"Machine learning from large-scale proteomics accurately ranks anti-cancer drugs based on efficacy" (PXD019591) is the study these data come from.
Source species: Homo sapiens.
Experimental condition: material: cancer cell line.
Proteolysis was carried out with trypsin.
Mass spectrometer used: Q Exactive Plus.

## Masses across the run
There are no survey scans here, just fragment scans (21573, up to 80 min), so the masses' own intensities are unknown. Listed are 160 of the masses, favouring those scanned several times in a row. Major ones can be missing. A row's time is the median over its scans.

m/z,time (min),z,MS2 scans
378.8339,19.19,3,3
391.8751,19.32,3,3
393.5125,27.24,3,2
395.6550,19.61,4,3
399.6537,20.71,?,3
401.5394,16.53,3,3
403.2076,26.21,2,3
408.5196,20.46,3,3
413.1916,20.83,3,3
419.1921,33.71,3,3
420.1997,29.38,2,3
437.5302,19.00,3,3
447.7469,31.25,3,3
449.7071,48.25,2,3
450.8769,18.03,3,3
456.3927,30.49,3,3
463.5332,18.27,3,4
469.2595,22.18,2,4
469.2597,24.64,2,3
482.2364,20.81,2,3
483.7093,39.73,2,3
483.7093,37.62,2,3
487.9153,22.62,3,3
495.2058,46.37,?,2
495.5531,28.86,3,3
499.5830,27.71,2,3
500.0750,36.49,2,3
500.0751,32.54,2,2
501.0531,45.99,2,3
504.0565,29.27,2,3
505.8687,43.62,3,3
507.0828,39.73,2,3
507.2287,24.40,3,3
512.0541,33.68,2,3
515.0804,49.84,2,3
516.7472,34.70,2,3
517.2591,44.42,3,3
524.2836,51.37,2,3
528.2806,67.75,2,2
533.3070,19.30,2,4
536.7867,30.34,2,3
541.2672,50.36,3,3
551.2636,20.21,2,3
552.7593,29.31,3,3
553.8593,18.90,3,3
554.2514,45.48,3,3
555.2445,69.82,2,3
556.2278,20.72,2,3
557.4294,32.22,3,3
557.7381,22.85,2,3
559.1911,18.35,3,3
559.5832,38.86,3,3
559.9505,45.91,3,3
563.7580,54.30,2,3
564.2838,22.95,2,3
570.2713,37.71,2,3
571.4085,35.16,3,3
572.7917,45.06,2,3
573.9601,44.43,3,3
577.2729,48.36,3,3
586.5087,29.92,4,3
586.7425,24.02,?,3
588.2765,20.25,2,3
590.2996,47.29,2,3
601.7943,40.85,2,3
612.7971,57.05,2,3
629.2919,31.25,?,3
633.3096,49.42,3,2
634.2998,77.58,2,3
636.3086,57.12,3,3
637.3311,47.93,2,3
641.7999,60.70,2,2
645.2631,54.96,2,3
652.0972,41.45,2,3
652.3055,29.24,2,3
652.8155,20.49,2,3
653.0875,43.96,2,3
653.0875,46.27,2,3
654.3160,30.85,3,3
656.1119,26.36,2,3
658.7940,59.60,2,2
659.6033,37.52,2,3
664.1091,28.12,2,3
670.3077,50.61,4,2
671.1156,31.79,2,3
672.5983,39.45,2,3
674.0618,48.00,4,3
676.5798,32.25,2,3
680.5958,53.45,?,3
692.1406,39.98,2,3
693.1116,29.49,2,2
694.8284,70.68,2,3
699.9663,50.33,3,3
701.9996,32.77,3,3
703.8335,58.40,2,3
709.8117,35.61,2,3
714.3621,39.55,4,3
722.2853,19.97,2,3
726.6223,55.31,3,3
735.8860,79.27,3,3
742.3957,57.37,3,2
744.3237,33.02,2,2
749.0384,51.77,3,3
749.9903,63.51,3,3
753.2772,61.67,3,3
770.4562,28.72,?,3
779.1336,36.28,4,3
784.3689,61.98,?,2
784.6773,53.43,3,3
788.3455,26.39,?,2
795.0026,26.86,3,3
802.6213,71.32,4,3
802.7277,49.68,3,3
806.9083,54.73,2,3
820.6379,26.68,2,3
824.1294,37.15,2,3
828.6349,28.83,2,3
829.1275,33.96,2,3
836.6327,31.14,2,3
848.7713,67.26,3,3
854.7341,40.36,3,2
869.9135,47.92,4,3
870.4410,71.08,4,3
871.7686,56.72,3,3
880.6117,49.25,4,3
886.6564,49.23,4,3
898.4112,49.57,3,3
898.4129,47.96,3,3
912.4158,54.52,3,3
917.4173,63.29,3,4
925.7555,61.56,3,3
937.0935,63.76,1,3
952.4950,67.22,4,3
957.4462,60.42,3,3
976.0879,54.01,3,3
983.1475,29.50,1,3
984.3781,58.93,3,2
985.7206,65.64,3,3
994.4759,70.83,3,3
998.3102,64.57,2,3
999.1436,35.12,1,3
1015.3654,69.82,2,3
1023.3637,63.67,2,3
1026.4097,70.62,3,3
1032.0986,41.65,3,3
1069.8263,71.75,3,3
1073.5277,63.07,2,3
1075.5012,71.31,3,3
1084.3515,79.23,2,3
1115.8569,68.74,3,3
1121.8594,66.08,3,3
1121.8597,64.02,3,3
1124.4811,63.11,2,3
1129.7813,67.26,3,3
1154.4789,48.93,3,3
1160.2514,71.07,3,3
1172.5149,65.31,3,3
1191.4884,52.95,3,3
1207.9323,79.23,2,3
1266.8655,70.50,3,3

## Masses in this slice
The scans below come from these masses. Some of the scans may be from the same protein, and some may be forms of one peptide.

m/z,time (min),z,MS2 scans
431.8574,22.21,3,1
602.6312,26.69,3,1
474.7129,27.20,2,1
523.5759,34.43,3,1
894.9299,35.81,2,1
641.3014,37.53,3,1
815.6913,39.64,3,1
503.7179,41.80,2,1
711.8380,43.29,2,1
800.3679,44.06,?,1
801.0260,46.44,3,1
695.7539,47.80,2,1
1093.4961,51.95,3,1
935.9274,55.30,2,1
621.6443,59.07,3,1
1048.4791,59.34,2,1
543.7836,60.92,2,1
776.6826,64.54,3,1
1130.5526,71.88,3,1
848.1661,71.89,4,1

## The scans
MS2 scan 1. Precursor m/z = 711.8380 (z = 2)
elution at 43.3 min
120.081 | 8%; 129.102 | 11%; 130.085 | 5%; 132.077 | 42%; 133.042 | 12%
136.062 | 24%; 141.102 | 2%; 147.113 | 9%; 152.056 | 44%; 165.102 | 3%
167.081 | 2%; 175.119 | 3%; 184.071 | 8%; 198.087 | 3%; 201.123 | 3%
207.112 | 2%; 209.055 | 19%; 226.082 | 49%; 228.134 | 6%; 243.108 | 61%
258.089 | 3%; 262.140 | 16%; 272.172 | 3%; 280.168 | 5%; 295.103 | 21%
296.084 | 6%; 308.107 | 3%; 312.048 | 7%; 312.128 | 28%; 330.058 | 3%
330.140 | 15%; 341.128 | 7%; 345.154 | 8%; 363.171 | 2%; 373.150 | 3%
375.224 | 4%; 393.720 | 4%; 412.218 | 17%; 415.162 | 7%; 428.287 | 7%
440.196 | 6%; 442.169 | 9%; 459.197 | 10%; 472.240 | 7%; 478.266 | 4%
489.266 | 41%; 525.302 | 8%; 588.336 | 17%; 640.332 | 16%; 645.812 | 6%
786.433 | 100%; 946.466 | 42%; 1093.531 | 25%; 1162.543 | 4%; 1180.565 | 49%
Fragment matches: 786.433 = y7; 243.108 = b2; 226.082 = b2-NH3; 1180.565 = y10; 946.466 = y8; 489.266 = y4; 312.128 = b3-H2O; 1093.531 = y9; 588.336 = y5; 412.218 = int(PTVN); 262.140 = y2; 640.332 = int(PTVNLD); 330.140 = b3; 133.042 = imm C(cam); 129.102 = y1-H2O; 459.197 = b4-H2O; 147.113 = y1; 525.302 = int(PTVNL); 120.081 = imm F; 472.240 = y4-NH3; 228.134 = int(NL); 645.812 = y11-H2O^2; 130.085 = y1-NH3; 393.720 = y7^2; 375.224 = y3; 308.107 = int(FC[Carbamidomethyl]); 258.089 = int(C[Carbamidomethyl]P); 201.123 = int(TV)
First choice: NQSFC[Carbamidomethyl]PTVNLDK
How sure: 0.99
Other possibilities: n/a
Protein: Large ribosomal subunit protein uL15 (RPL27A, P46776)

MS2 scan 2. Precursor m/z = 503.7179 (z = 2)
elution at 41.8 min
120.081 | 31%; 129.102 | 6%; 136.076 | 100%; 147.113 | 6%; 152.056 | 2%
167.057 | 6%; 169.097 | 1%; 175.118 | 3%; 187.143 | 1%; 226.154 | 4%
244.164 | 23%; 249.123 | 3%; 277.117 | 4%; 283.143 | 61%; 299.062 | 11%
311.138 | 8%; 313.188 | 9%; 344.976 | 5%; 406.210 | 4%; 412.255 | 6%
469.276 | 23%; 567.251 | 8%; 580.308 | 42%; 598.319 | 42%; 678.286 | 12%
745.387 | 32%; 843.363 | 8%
Fragment matches: 136.076 = imm Y; 283.143 = a2; 598.319 = y6-H3PO4; 745.387 = y7-H3PO4; 120.081 = imm F; 244.164 = y2; 469.276 = y5-H3PO4; 678.286 = y6-H2O; 313.188 = y3-H3PO4; 567.251 = y5; 311.138 = b2; 843.363 = y7; 412.255 = y4-H3PO4; 129.102 = y1-H2O; 147.113 = y1; 226.154 = y2-H2O; 277.117 = int(FE); 249.123 = int(FE-CO)
First choice: YFEGVS[Phospho]PK
How sure: 0.99
Other possibilities: n/a
Protein: DNA-dependent protein kinase catalytic subunit (PRKDC, P78527)

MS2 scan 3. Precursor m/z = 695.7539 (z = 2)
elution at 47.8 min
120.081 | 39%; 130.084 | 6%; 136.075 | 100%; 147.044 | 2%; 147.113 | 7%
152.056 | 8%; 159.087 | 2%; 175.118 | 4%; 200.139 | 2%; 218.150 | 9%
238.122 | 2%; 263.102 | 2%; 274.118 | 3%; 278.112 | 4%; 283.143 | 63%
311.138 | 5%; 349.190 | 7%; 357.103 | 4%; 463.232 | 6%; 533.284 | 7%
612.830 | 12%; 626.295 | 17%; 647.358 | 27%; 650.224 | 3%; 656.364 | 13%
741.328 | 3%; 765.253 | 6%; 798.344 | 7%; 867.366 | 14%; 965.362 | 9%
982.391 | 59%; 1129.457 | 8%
Fragment matches: 136.075 = imm Y; 283.143 = a2; 982.391 = y9-H3PO4; 120.081 = imm F; 626.295 = y5; 867.366 = y8-H3PO4; 218.150 = y2; 1129.457 = y10-H3PO4; 798.344 = y7; 147.113 = y1; 349.190 = y3; 463.232 = y4; 311.138 = b2; 278.112 = int(YN); 741.328 = y6; 263.102 = int(FD); 200.139 = y2-H2O
First choice: YFDS[Phospho]GDYNMAK
How sure: 0.99
Other possibilities: n/a
Protein: Alpha-endosulfine (ENSA, O43768) (or a close relative)

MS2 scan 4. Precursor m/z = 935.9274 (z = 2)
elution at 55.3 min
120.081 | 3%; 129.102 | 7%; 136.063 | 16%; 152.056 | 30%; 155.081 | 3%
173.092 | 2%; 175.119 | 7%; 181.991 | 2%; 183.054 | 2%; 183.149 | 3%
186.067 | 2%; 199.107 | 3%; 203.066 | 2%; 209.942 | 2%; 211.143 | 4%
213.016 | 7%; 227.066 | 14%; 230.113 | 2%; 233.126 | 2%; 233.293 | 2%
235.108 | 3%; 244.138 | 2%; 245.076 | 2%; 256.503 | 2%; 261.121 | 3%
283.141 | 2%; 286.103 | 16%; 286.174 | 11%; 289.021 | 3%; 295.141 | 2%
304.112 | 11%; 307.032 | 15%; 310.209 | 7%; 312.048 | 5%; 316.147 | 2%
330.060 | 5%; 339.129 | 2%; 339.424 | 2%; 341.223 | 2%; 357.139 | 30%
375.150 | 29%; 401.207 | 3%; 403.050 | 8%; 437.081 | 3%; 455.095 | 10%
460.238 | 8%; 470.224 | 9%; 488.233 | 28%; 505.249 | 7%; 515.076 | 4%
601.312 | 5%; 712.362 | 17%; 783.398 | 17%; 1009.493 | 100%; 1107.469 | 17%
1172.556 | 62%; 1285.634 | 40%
Fragment matches: 1009.493 = y9-H3PO4; 1172.556 = y10-H3PO4; 1285.634 = y11-H3PO4; 357.139 = b4-H2O; 375.150 = b4; 488.233 = b5; 712.362 = y6-H3PO4; 783.398 = y7-H3PO4; 1107.469 = y9; 286.103 = b3-H2O; 304.112 = b3; 286.174 = int(TAI); 470.224 = b5-H2O; 460.238 = a5; 175.119 = y1; 505.249 = y9-H3PO4^2; 601.312 = b6; 155.081 = int(TA-H2O); 261.121 = int(YP); 203.066 = b2; 233.126 = int(YP-CO); 244.138 = y2-H3PO4; 173.092 = int(TA)
First choice: SDTAIIYPEAPEELS[Phospho]R
How sure: 0.99
Other possibilities: n/a
Protein: Zinc finger E-box-binding homeobox 2 (ZEB2, O60315)

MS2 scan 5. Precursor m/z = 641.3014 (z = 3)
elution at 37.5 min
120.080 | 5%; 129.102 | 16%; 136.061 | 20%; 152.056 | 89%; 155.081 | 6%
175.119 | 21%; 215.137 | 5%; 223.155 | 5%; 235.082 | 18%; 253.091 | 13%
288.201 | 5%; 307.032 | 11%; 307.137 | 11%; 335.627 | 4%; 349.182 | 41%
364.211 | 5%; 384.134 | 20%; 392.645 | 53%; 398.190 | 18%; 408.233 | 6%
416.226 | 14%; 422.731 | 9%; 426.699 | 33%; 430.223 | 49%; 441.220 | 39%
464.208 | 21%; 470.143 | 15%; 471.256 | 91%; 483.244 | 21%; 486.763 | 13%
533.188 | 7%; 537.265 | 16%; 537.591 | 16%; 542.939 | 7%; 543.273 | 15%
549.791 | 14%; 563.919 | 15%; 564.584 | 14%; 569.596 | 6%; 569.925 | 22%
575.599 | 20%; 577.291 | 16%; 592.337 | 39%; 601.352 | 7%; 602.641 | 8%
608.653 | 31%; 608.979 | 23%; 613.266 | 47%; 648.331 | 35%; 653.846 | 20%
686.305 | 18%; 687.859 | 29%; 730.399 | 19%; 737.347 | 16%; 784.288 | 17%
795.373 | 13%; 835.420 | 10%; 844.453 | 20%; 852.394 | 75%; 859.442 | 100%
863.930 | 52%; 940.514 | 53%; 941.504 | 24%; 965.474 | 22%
Fragment matches: 859.442 = b9; 852.394 = y8-H3PO4; 863.930 = y17-H3PO4^2; 430.223 = b9^2; 613.266 = y5; 441.220 = y3; 426.699 = y8-H3PO4^2; 965.474 = y9-H3PO4; 175.119 = y1; 483.244 = y9-H3PO4^2; 730.399 = b8; 398.190 = y7-H3PO4^2; 549.791 = b12-H3PO4^2; 795.373 = y7-H3PO4; 486.763 = b10^2; 307.137 = y5^2; 835.420 = y16-H3PO4^2; 155.081 = b2; 408.233 = b4
First choice: PGPRPPAGELGS[Phospho]IGDHER
How sure: 0.99
Other possibilities: n/a
Protein: CCAAT/enhancer-binding protein beta (CEBPB, P17676)

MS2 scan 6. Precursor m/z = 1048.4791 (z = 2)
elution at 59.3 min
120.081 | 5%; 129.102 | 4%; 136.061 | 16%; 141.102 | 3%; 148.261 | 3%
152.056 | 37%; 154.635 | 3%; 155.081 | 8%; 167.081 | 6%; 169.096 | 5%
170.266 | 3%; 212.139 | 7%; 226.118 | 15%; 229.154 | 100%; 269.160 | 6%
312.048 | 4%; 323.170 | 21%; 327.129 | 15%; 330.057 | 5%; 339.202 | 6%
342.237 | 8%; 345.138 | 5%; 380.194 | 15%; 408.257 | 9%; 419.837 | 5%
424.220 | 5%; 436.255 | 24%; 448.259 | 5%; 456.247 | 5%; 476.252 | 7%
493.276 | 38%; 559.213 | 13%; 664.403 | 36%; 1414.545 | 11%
Fragment matches: 229.154 = y2; 664.403 = y6; 436.255 = int(PPQL); 323.170 = int(PPQ); 380.194 = int(GPPQ); 327.129 = b3-H2O; 226.118 = int(PQ); 559.213 = b5-H2O; 1414.545 = b14-H2O; 155.081 = int(GP); 342.237 = y3; 339.202 = int(PQL); 345.138 = b3; 448.259 = int(PVGPP)
First choice: ESQMTPSHGGS[Phospho]PVGPPQLPI
How sure: 0.45
Other possibilities: ESQMT[Phospho]PSHGGSPVGPPQLPI (0.15)
Protein: Peregrin (BRPF1, P55201), if the peptide is right

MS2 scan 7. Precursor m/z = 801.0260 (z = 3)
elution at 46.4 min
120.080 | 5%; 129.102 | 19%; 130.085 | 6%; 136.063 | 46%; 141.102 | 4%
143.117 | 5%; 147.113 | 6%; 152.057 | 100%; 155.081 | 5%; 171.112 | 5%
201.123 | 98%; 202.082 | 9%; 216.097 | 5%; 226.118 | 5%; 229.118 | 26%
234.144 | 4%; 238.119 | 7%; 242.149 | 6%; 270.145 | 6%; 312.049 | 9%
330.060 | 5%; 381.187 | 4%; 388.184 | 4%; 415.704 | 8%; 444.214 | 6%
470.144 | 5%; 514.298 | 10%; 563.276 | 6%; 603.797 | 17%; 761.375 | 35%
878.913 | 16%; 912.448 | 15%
Fragment matches: 201.123 = a2; 761.375 = y8; 229.118 = b2; 129.102 = y1-H2O; 415.704 = y9-H3PO4^2; 563.276 = y6; 147.113 = y1; 130.085 = y1-NH3; 216.097 = int(GAS); 120.080 = imm F; 388.184 = int(SNVS); 381.187 = y8^2; 234.144 = y2
First choice: DLSNVSNIHSSFATS[Phospho]PTGASNSK
How sure: 0.75
Other possibilities: DLSNVSNIHSSFAT[Phospho]SPTGASNSK (0.05)
Protein: Ankyrin repeat domain-containing protein 12 (ANKRD12, Q6UB98), if the peptide is right

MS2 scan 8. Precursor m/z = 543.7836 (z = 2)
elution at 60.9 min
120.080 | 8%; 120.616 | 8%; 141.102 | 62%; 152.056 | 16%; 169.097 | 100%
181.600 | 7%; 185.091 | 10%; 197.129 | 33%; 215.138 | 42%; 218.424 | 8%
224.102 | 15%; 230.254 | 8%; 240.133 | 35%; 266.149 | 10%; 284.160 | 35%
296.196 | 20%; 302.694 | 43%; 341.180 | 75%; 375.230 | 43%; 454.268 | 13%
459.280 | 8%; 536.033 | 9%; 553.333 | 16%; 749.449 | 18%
Fragment matches: 169.097 = b2; 341.180 = y4-H3PO4; 141.102 = a2; 215.138 = y2; 284.160 = y3-H3PO4; 240.133 = b3; 197.129 = y2-H2O; 296.196 = int(PVV); 749.449 = y8-H3PO4; 553.333 = y6-H3PO4; 454.268 = y5-H3PO4; 266.149 = int(PAP)
First choice: APAPVVLGS[Phospho]PV
How sure: 0.99
Other possibilities: n/a
Protein: Zinc finger protein 574 (ZNF574, Q6ZN55)

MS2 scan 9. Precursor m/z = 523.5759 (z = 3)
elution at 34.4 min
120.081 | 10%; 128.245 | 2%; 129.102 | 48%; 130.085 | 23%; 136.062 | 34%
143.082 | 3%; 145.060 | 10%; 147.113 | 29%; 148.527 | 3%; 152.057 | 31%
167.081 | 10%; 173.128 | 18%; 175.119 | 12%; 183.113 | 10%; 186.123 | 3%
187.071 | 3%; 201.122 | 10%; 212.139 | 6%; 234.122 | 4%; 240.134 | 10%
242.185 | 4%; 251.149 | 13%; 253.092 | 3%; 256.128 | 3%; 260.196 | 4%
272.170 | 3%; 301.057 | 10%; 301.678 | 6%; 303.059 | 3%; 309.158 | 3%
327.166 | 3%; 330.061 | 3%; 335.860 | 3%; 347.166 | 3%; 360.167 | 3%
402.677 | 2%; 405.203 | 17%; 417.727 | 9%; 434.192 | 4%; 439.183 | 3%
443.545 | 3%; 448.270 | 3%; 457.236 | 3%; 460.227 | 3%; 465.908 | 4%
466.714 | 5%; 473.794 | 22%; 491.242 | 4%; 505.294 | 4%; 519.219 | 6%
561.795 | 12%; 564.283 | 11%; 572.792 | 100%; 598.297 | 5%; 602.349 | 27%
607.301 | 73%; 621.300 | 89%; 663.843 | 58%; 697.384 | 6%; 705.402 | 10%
Fragment matches: 572.792 = y10^2; 607.301 = y11-H3PO4^2; 663.843 = y12-H3PO4^2; 129.102 = y1-H2O; 147.113 = y1; 602.349 = y6; 130.085 = y1-NH3; 173.128 = int(SL-CO); 564.283 = y10-NH3^2; 145.060 = b2; 240.134 = b3-H2O; 201.122 = int(SL); 183.113 = int(SL-H2O); 301.678 = y6^2; 260.196 = y2; 242.185 = y2-H2O; 505.294 = y5; 256.128 = int(PGT); 327.166 = b4-H3PO4
First choice: GSLS[Phospho]PC[Carbamidomethyl]REPGTSLK
How sure: 0.99
Other possibilities: n/a
Protein: Ankyrin repeat domain-containing protein 35 (ANKRD35, Q8N283)

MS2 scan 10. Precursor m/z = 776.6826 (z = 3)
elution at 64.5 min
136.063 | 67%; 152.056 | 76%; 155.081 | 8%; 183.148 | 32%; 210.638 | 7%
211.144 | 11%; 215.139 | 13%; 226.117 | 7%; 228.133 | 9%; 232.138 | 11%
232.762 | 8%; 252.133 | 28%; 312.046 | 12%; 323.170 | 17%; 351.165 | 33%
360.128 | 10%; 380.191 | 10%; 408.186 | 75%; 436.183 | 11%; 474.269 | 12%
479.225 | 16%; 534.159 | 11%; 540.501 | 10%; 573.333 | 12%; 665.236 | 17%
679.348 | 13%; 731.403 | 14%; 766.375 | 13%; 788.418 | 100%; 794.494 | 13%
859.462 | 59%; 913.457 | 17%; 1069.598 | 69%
Fragment matches: 788.418 = y8; 408.186 = b5; 1069.598 = y11; 859.462 = y9; 351.165 = b4; 183.148 = int(PL-CO); 252.133 = a3; 323.170 = a4; 479.225 = b6; 731.403 = y7; 573.333 = y5; 474.269 = y4; 534.159 = int(PS[Phospho]PGD); 211.144 = int(PL); 232.138 = y2; 380.191 = a5; 155.081 = int(PG); 226.117 = int(GAP)
First choice: [Gln->pyro-Glu]-QPAAGAPS[Phospho]PGDSC[Carbamidomethyl]PLAGSAVLEGR
How sure: 0.75
Other possibilities: [Gln->pyro-Glu]-QPAAGAPSPGDS[Phospho]C[Carbamidomethyl]PLAGSAVLEGR (0.15)
Protein: Aryl hydrocarbon receptor repressor (AHRR, A9YTQ3)

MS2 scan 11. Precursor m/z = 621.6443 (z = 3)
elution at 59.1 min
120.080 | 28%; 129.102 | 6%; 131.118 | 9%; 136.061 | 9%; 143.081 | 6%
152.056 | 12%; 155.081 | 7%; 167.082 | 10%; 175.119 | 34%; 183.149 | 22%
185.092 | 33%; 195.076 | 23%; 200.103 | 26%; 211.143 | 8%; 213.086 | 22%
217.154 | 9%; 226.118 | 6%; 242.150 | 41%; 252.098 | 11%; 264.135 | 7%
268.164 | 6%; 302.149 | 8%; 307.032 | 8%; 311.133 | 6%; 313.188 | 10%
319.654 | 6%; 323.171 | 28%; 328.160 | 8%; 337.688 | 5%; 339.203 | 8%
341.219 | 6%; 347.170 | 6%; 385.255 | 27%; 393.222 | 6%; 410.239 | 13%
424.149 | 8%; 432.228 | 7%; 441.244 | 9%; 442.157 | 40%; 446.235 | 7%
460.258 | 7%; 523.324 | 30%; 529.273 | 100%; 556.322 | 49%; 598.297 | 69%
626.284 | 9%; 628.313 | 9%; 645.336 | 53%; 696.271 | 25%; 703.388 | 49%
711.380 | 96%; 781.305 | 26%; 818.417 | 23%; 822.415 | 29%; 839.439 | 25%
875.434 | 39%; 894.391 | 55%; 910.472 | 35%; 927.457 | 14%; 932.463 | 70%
Fragment matches: 529.273 = y4; 711.380 = y6-H3PO4; 598.297 = y5-H3PO4; 645.336 = b6; 242.150 = b2; 910.472 = y8-H3PO4; 175.119 = y1; 523.324 = int(PLAQL); 120.080 = imm F; 200.103 = int(QA); 696.271 = y5; 839.439 = y7-H3PO4; 183.149 = int(PL-CO); 410.239 = int(PLAQ); 313.188 = b3; 628.313 = b6-NH3; 441.244 = b4; 328.160 = int(QAQ); 211.143 = int(PL); 339.203 = int(GPLA); 302.149 = int(FGP); 155.081 = int(GP); 226.118 = int(PQ); 347.170 = int(AQF); 268.164 = int(GPL)
First choice: IQAQFGPLAQLS[Phospho]PQER
How sure: 0.99
Other possibilities: n/a
Protein: Signal transducer and activator of transcription 5B (STAT5B, P51692)

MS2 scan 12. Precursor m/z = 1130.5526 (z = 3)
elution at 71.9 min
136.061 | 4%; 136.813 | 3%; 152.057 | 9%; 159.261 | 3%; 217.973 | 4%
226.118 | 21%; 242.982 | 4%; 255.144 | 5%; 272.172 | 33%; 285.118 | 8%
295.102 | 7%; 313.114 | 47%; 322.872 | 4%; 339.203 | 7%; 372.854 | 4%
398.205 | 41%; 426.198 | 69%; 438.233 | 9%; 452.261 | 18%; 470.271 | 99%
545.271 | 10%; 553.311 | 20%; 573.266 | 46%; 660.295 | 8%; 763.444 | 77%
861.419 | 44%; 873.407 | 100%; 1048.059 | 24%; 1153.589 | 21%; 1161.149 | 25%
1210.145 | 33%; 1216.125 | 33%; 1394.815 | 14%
Fragment matches: 873.407 = b9; 470.271 = y4; 763.444 = y7-H3PO4; 426.198 = b5; 313.114 = b4; 573.266 = b6; 861.419 = y7; 398.205 = a5; 1216.125 = b25-H3PO4^2; 1210.145 = y23-H3PO4^2; 272.172 = y2; 1153.589 = y22-H3PO4^2; 226.118 = int(PQ); 553.311 = y5-H3PO4; 452.261 = y4-H2O; 545.271 = a6; 285.118 = a4; 660.295 = b7; 339.203 = int(PQL); 295.102 = b4-H2O; 255.144 = y2-NH3
First choice: [Gln->pyro-Glu]-QGSGLFSNVLISGHGPGAHPQLPLT[Phospho]PLT[Phospho]PTPR
How sure: 0.80
Other possibilities: n/a
Protein: Transcriptional-regulating factor 1 (TRERF1, Q96PN7), if the peptide is right

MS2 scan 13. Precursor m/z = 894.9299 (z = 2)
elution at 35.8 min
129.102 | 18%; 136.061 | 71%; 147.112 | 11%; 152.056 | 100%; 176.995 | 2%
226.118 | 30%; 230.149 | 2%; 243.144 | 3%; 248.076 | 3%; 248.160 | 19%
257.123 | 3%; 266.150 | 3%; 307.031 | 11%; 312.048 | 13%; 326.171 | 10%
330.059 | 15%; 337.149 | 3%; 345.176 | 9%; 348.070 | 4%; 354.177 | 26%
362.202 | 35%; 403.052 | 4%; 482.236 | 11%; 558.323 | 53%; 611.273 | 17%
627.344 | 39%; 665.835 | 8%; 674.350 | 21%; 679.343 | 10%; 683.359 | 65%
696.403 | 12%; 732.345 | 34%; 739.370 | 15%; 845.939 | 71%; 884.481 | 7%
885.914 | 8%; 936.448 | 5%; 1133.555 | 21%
Fragment matches: 845.939 = parent-H3PO4^2; 683.359 = y12-H3PO4^2; 558.323 = y5; 627.344 = y6-H3PO4; 362.202 = y3; 732.345 = y12^2; 226.118 = int(PQ); 354.177 = int(PQQ); 1133.555 = b10-H3PO4; 248.160 = y2; 129.102 = y1-H2O; 611.273 = y10-NH3^2; 739.370 = int(PQQQEK); 482.236 = int(PQQQ); 147.112 = y1; 326.171 = b3; 679.343 = b6; 345.176 = y3-NH3; 885.914 = parent-H2O^2; 884.481 = y8-H3PO4; 936.448 = b8; 257.123 = int(QQ); 230.149 = y2-H2O
First choice: [Gln->pyro-Glu]-QITPQQQEKS[Phospho]PVNTK
How sure: 0.99
Other possibilities: n/a
Protein: DNA-dependent protein kinase catalytic subunit (PRKDC, P78527)

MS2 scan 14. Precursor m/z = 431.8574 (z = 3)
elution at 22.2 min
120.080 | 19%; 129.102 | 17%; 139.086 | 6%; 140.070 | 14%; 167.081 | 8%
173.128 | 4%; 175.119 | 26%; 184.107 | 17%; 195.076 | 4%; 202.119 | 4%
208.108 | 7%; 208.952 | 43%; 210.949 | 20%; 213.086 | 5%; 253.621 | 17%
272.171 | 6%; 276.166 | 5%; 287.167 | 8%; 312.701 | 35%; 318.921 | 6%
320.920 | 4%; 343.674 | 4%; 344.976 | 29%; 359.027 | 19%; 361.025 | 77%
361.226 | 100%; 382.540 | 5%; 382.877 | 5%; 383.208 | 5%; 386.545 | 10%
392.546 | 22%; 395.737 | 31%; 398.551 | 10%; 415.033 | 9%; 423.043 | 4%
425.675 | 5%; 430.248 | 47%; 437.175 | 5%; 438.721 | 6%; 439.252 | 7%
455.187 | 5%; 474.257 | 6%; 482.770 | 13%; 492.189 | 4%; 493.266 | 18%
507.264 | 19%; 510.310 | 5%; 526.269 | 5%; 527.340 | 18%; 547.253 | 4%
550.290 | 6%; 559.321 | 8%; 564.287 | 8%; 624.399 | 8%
Fragment matches: no ion series assigned
First choice: none found

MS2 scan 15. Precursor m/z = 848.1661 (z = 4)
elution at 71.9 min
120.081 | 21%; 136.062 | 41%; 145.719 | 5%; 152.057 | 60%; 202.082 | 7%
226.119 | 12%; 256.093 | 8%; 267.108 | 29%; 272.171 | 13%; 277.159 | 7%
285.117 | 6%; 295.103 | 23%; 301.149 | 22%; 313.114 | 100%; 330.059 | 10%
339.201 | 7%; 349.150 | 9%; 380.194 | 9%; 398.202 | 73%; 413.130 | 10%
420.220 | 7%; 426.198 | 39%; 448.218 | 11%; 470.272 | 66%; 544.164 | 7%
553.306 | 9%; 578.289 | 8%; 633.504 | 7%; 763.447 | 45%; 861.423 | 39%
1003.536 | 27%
Fragment matches: 313.114 = b4; 398.202 = a5; 470.272 = y4; 763.447 = y7-H3PO4; 426.198 = b5; 861.423 = y7; 295.103 = b4-H2O; 301.149 = int(SNV); 120.081 = imm F; 272.171 = y2; 226.119 = int(PQ); 448.218 = int(FSNV); 349.150 = int(FSN); 553.306 = y5-H3PO4; 256.093 = b3; 277.159 = y5-H3PO4^2; 339.201 = int(PQL); 202.082 = int(SN); 285.117 = a4
First choice: [Gln->pyro-Glu]-QGSGLFSNVLISGHGPGAHPQLPLT[Phospho]PLT[Phospho]PTPR
How sure: 0.35
Other possibilities: [Gln->pyro-Glu]-QGSGLFSNVLIS[Phospho]GHGPGAHPQLPLTPLT[Phospho]PTPR (0.10); [Gln->pyro-Glu]-QGSGLFS[Phospho]NVLISGHGPGAHPQLPLTPLT[Phospho]PTPR (0.10)
Protein: Transcriptional-regulating factor 1 (TRERF1, Q96PN7), if the peptide is right

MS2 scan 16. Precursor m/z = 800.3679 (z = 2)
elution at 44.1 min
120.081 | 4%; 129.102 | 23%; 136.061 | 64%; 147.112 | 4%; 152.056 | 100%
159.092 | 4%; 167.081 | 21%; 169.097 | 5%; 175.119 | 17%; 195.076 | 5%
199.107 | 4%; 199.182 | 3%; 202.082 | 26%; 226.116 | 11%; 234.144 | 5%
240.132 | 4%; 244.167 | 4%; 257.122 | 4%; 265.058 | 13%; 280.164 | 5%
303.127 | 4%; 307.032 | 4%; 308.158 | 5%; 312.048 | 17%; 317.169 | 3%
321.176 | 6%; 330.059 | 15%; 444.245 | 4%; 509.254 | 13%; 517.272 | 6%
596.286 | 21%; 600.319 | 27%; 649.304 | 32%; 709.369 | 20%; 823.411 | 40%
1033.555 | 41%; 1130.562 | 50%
Fragment matches: 1033.555 = y10; 823.411 = y8; 649.304 = y12^2; 600.319 = y12-H3PO4^2; 202.082 = b2; 129.102 = y1-H2O; 596.286 = y6; 709.369 = y7; 509.254 = y5; 517.272 = y10^2; 321.176 = y3; 234.144 = y2; 303.127 = b3; 147.112 = y1
First choice: SNTPS[Phospho]PLNLSSTSSK
How sure: 0.99
Other possibilities: n/a
Protein: Zinc finger E-box-binding homeobox 2 (ZEB2, O60315)

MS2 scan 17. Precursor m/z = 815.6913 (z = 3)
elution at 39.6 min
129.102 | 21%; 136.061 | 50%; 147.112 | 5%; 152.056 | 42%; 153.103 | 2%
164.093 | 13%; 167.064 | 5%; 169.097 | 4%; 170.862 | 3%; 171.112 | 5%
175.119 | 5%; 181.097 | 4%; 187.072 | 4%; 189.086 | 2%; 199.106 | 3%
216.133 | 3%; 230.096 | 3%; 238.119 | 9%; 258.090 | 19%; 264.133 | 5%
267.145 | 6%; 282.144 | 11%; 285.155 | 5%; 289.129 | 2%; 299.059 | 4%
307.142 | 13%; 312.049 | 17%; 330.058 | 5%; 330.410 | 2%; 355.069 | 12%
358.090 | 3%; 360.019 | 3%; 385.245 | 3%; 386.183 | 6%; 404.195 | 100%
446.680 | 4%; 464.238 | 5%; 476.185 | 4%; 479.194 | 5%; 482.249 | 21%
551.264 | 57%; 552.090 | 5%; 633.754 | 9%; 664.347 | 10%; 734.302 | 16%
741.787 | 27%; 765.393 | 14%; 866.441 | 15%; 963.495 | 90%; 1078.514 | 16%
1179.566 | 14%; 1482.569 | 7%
Fragment matches: 404.195 = y3; 963.495 = y8; 551.264 = y4; 741.787 = b14^2; 129.102 = y1-H2O; 482.249 = y8^2; 258.090 = int(PC[Carbamidomethyl]); 1078.514 = y9; 866.441 = y7; 765.393 = y6; 1179.566 = y10; 307.142 = y2; 664.347 = y5; 633.754 = b12^2; 1482.569 = b14; 386.183 = y3-H2O; 285.155 = b3-H3PO4; 147.112 = y1; 187.072 = int(GE); 446.680 = b8^2; 199.106 = b2-NH3; 230.096 = int(PC[Carbamidomethyl]-CO); 216.133 = b2; 289.129 = y2-H2O; 189.086 = int(ST)
First choice: KSS[Phospho]PSHSTTSGETDPTTIFPC[Carbamidomethyl]K
How sure: 0.75
Other possibilities: KSSPS[Phospho]HSTTSGETDPTTIFPC[Carbamidomethyl]K (0.10); KSSPSHS[Phospho]TTSGETDPTTIFPC[Carbamidomethyl]K (0.05)
Protein: Transcriptional-regulating factor 1 (TRERF1, Q96PN7)

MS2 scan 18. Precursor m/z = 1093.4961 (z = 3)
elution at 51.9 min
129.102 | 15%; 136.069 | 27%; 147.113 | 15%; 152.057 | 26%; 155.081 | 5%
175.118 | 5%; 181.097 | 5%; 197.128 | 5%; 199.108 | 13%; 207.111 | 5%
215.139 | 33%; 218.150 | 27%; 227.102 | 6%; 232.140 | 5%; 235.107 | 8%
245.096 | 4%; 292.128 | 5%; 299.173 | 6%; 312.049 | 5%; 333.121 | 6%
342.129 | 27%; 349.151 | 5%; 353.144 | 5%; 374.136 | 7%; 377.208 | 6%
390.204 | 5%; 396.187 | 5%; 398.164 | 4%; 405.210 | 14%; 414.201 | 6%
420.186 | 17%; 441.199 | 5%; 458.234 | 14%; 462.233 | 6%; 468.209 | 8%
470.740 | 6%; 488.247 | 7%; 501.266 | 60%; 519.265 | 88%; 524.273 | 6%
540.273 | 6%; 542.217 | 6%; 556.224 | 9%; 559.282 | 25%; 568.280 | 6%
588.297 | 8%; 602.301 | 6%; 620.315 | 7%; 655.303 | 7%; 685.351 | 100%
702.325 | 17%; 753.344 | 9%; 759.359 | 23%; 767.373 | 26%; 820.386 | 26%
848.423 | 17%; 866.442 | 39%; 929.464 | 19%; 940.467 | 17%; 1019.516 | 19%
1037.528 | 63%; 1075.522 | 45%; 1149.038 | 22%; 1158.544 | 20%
Fragment matches: 685.351 = y7; 519.265 = y11^2; 1037.528 = y11; 501.266 = y5; 866.442 = b8; 218.150 = y2; 767.373 = b7; 1019.516 = y11-H2O; 940.467 = y10; 848.423 = b8-H2O; 420.186 = int(GYQA); 147.113 = y1; 129.102 = y1-H2O; 405.210 = b4; 199.108 = int(TP); 468.209 = int(PSPAD); 588.297 = y6; 235.107 = b2; 462.233 = y10-NH3^2; 568.280 = b5; 299.173 = int(QAV); 470.740 = y10^2; 181.097 = int(TP-H2O); 155.081 = int(PG); 292.128 = int(YQ); 197.128 = int(VP); 207.111 = a2; 349.151 = int(GYQ)
First choice: AYLGYQAVPSGSSGSLSTSSS[Phospho]SSPPGTPSPADAK
How sure: 0.20
Other possibilities: AYLGYQAVPSGSSGSLSTSSSSS[Phospho]PPGTPSPADAK (0.15); AYLGYQAVPSGSSGSLSTSS[Phospho]SSSPPGTPSPADAK (0.10); AYLGYQAVPSGSSGSLSTS[Phospho]SSSSPPGTPSPADAK (0.10)
Protein: CCAAT/enhancer-binding protein beta (CEBPB, P17676), if the peptide is right

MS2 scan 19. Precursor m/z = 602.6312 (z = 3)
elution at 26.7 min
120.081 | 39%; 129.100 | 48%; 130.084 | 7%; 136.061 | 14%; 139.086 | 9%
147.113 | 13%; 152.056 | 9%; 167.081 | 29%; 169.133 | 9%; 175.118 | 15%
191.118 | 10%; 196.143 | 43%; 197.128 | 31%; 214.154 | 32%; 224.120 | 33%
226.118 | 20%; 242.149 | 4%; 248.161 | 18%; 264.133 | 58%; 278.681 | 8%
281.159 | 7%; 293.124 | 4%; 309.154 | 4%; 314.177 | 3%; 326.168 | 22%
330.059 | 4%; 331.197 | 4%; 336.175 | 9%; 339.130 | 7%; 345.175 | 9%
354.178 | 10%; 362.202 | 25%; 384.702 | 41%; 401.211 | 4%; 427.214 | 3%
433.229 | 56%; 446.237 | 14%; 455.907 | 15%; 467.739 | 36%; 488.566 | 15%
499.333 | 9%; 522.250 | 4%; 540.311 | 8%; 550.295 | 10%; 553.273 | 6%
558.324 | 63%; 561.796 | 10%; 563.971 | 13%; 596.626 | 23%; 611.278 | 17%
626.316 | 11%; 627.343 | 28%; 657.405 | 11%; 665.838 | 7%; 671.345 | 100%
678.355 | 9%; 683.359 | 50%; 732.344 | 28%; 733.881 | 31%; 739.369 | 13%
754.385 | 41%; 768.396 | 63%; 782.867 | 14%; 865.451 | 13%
Relative to scan 13, this peptide measures about 17.03 Da heavier. Recurring here: that scan's y1, y2, y3, y5 and y12^2.
Fragment matches: 558.324 = y5; 683.359 = y12-H3PO4^2; 214.154 = a2; 733.881 = y13-H3PO4^2; 732.344 = y12^2; 627.343 = y6-H3PO4; 362.202 = y3; 596.626 = parent-H2O^3; 326.168 = b3-NH3; 248.161 = y2; 611.278 = y10-NH3^2; 488.566 = y12^3; 782.867 = y13^2; 147.113 = y1; 739.369 = int(PQQQEK); 354.178 = int(PQQ); 550.295 = b5-H2O; 678.355 = b6-H2O; 345.175 = y3-NH3; 540.311 = y5-H2O; 130.084 = y1-NH3; 242.149 = b2; 522.250 = y13^3; 314.177 = y6-H3PO4^2; 427.214 = y7^2
First choice: QITPQQQEKS[Phospho]PVNTK
How sure: 0.99
Other possibilities: n/a
Protein: DNA-dependent protein kinase catalytic subunit (PRKDC, P78527)

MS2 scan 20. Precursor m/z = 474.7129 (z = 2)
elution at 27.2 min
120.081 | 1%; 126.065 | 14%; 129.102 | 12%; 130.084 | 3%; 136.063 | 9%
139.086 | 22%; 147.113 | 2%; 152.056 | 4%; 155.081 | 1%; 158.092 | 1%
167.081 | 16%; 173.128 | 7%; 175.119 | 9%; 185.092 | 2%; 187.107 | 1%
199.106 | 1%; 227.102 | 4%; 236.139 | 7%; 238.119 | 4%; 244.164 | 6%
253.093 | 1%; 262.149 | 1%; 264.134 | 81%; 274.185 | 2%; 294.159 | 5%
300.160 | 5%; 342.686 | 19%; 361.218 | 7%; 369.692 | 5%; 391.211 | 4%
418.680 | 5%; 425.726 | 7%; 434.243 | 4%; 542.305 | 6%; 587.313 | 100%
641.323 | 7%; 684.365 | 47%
Fragment matches: 587.313 = y5; 264.134 = b3-H3PO4; 684.365 = y6; 342.686 = y6^2; 167.081 = b2-H3PO4; 175.119 = y1; 361.218 = y3; 425.726 = parent-H3PO4^2; 294.159 = y5^2; 227.102 = int(PE); 391.211 = y7^2; 158.092 = y1-NH3; 262.149 = y2; 187.107 = int(VS); 199.106 = int(PE-CO)
First choice: S[Phospho]PPPEVSR
How sure: 0.99
Other possibilities: n/a
Protein: Histone-lysine N-methyltransferase 2D (KMT2D, O14686) (or a close relative)

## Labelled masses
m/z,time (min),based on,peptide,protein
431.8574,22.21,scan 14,unknown,-
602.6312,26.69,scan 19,QITPQQQEKS[Phospho]PVNTK,PRKDC
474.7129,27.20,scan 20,S[Phospho]PPPEVSR,KMT2D (or a close relative)
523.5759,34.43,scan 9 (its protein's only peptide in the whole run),GSLS[Phospho]PC[Carbamidomethyl]REPGTSLK,ANKRD35 (rests on one peptide)
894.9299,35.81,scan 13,[Gln->pyro-Glu]-QITPQQQEKS[Phospho]PVNTK,PRKDC
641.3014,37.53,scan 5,PGPRPPAGELGS[Phospho]IGDHER,CEBPB
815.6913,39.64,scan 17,KSS[Phospho]PSHSTTSGETDPTTIFPC[Carbamidomethyl]K (site uncertain),TRERF1
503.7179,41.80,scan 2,YFEGVS[Phospho]PK,PRKDC
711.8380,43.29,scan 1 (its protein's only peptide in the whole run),NQSFC[Carbamidomethyl]PTVNLDK,RPL27A (rests on one peptide)
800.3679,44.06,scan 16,SNTPS[Phospho]PLNLSSTSSK,ZEB2
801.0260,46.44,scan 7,DLSNVSNIHSSFATS[Phospho]PTGASNSK (uncertain),"ANKRD12, if the peptide is right"
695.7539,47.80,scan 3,YFDS[Phospho]GDYNMAK,ENSA (or a close relative)
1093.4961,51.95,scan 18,AYLGYQAVPSGSSGSLSTSSS[Phospho]SSPPGTPSPADAK (only a guess),"CEBPB, if the peptide is right"
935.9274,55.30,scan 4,SDTAIIYPEAPEELS[Phospho]R,ZEB2
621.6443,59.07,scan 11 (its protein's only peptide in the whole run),IQAQFGPLAQLS[Phospho]PQER,STAT5B (rests on one peptide)
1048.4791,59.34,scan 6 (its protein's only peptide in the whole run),ESQMTPSHGGS[Phospho]PVGPPQLPI (only a guess),"BRPF1, if the peptide is right (rests on one peptide)"
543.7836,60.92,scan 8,APAPVVLGS[Phospho]PV,ZNF574
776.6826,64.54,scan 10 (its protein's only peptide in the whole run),[Gln->pyro-Glu]-QPAAGAPS[Phospho]PGDSC[Carbamidomethyl]PLAGSAVLEGR (site uncertain),AHRR (rests on one peptide)
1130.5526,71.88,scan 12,[Gln->pyro-Glu]-QGSGLFSNVLISGHGPGAHPQLPLT[Phospho]PLT[Phospho]PTPR (uncertain),"TRERF1, if the peptide is right"
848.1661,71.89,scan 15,[Gln->pyro-Glu]-QGSGLFSNVLISGHGPGAHPQLPLT[Phospho]PLT[Phospho]PTPR (only a guess),"TRERF1, if the peptide is right"

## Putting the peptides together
- Scans 2, 13 and 19: 2 peptides of DNA-dependent protein kinase catalytic subunit (PRKDC, P78527). These scans cover residues 682-689 and 1043-1057 of its 4128 residues.
- Scans 4 and 16: 2 peptides of Zinc finger E-box-binding homeobox 2 (ZEB2, O60315). These scans cover residues 170-185 and 780-794 of its 1214 residues.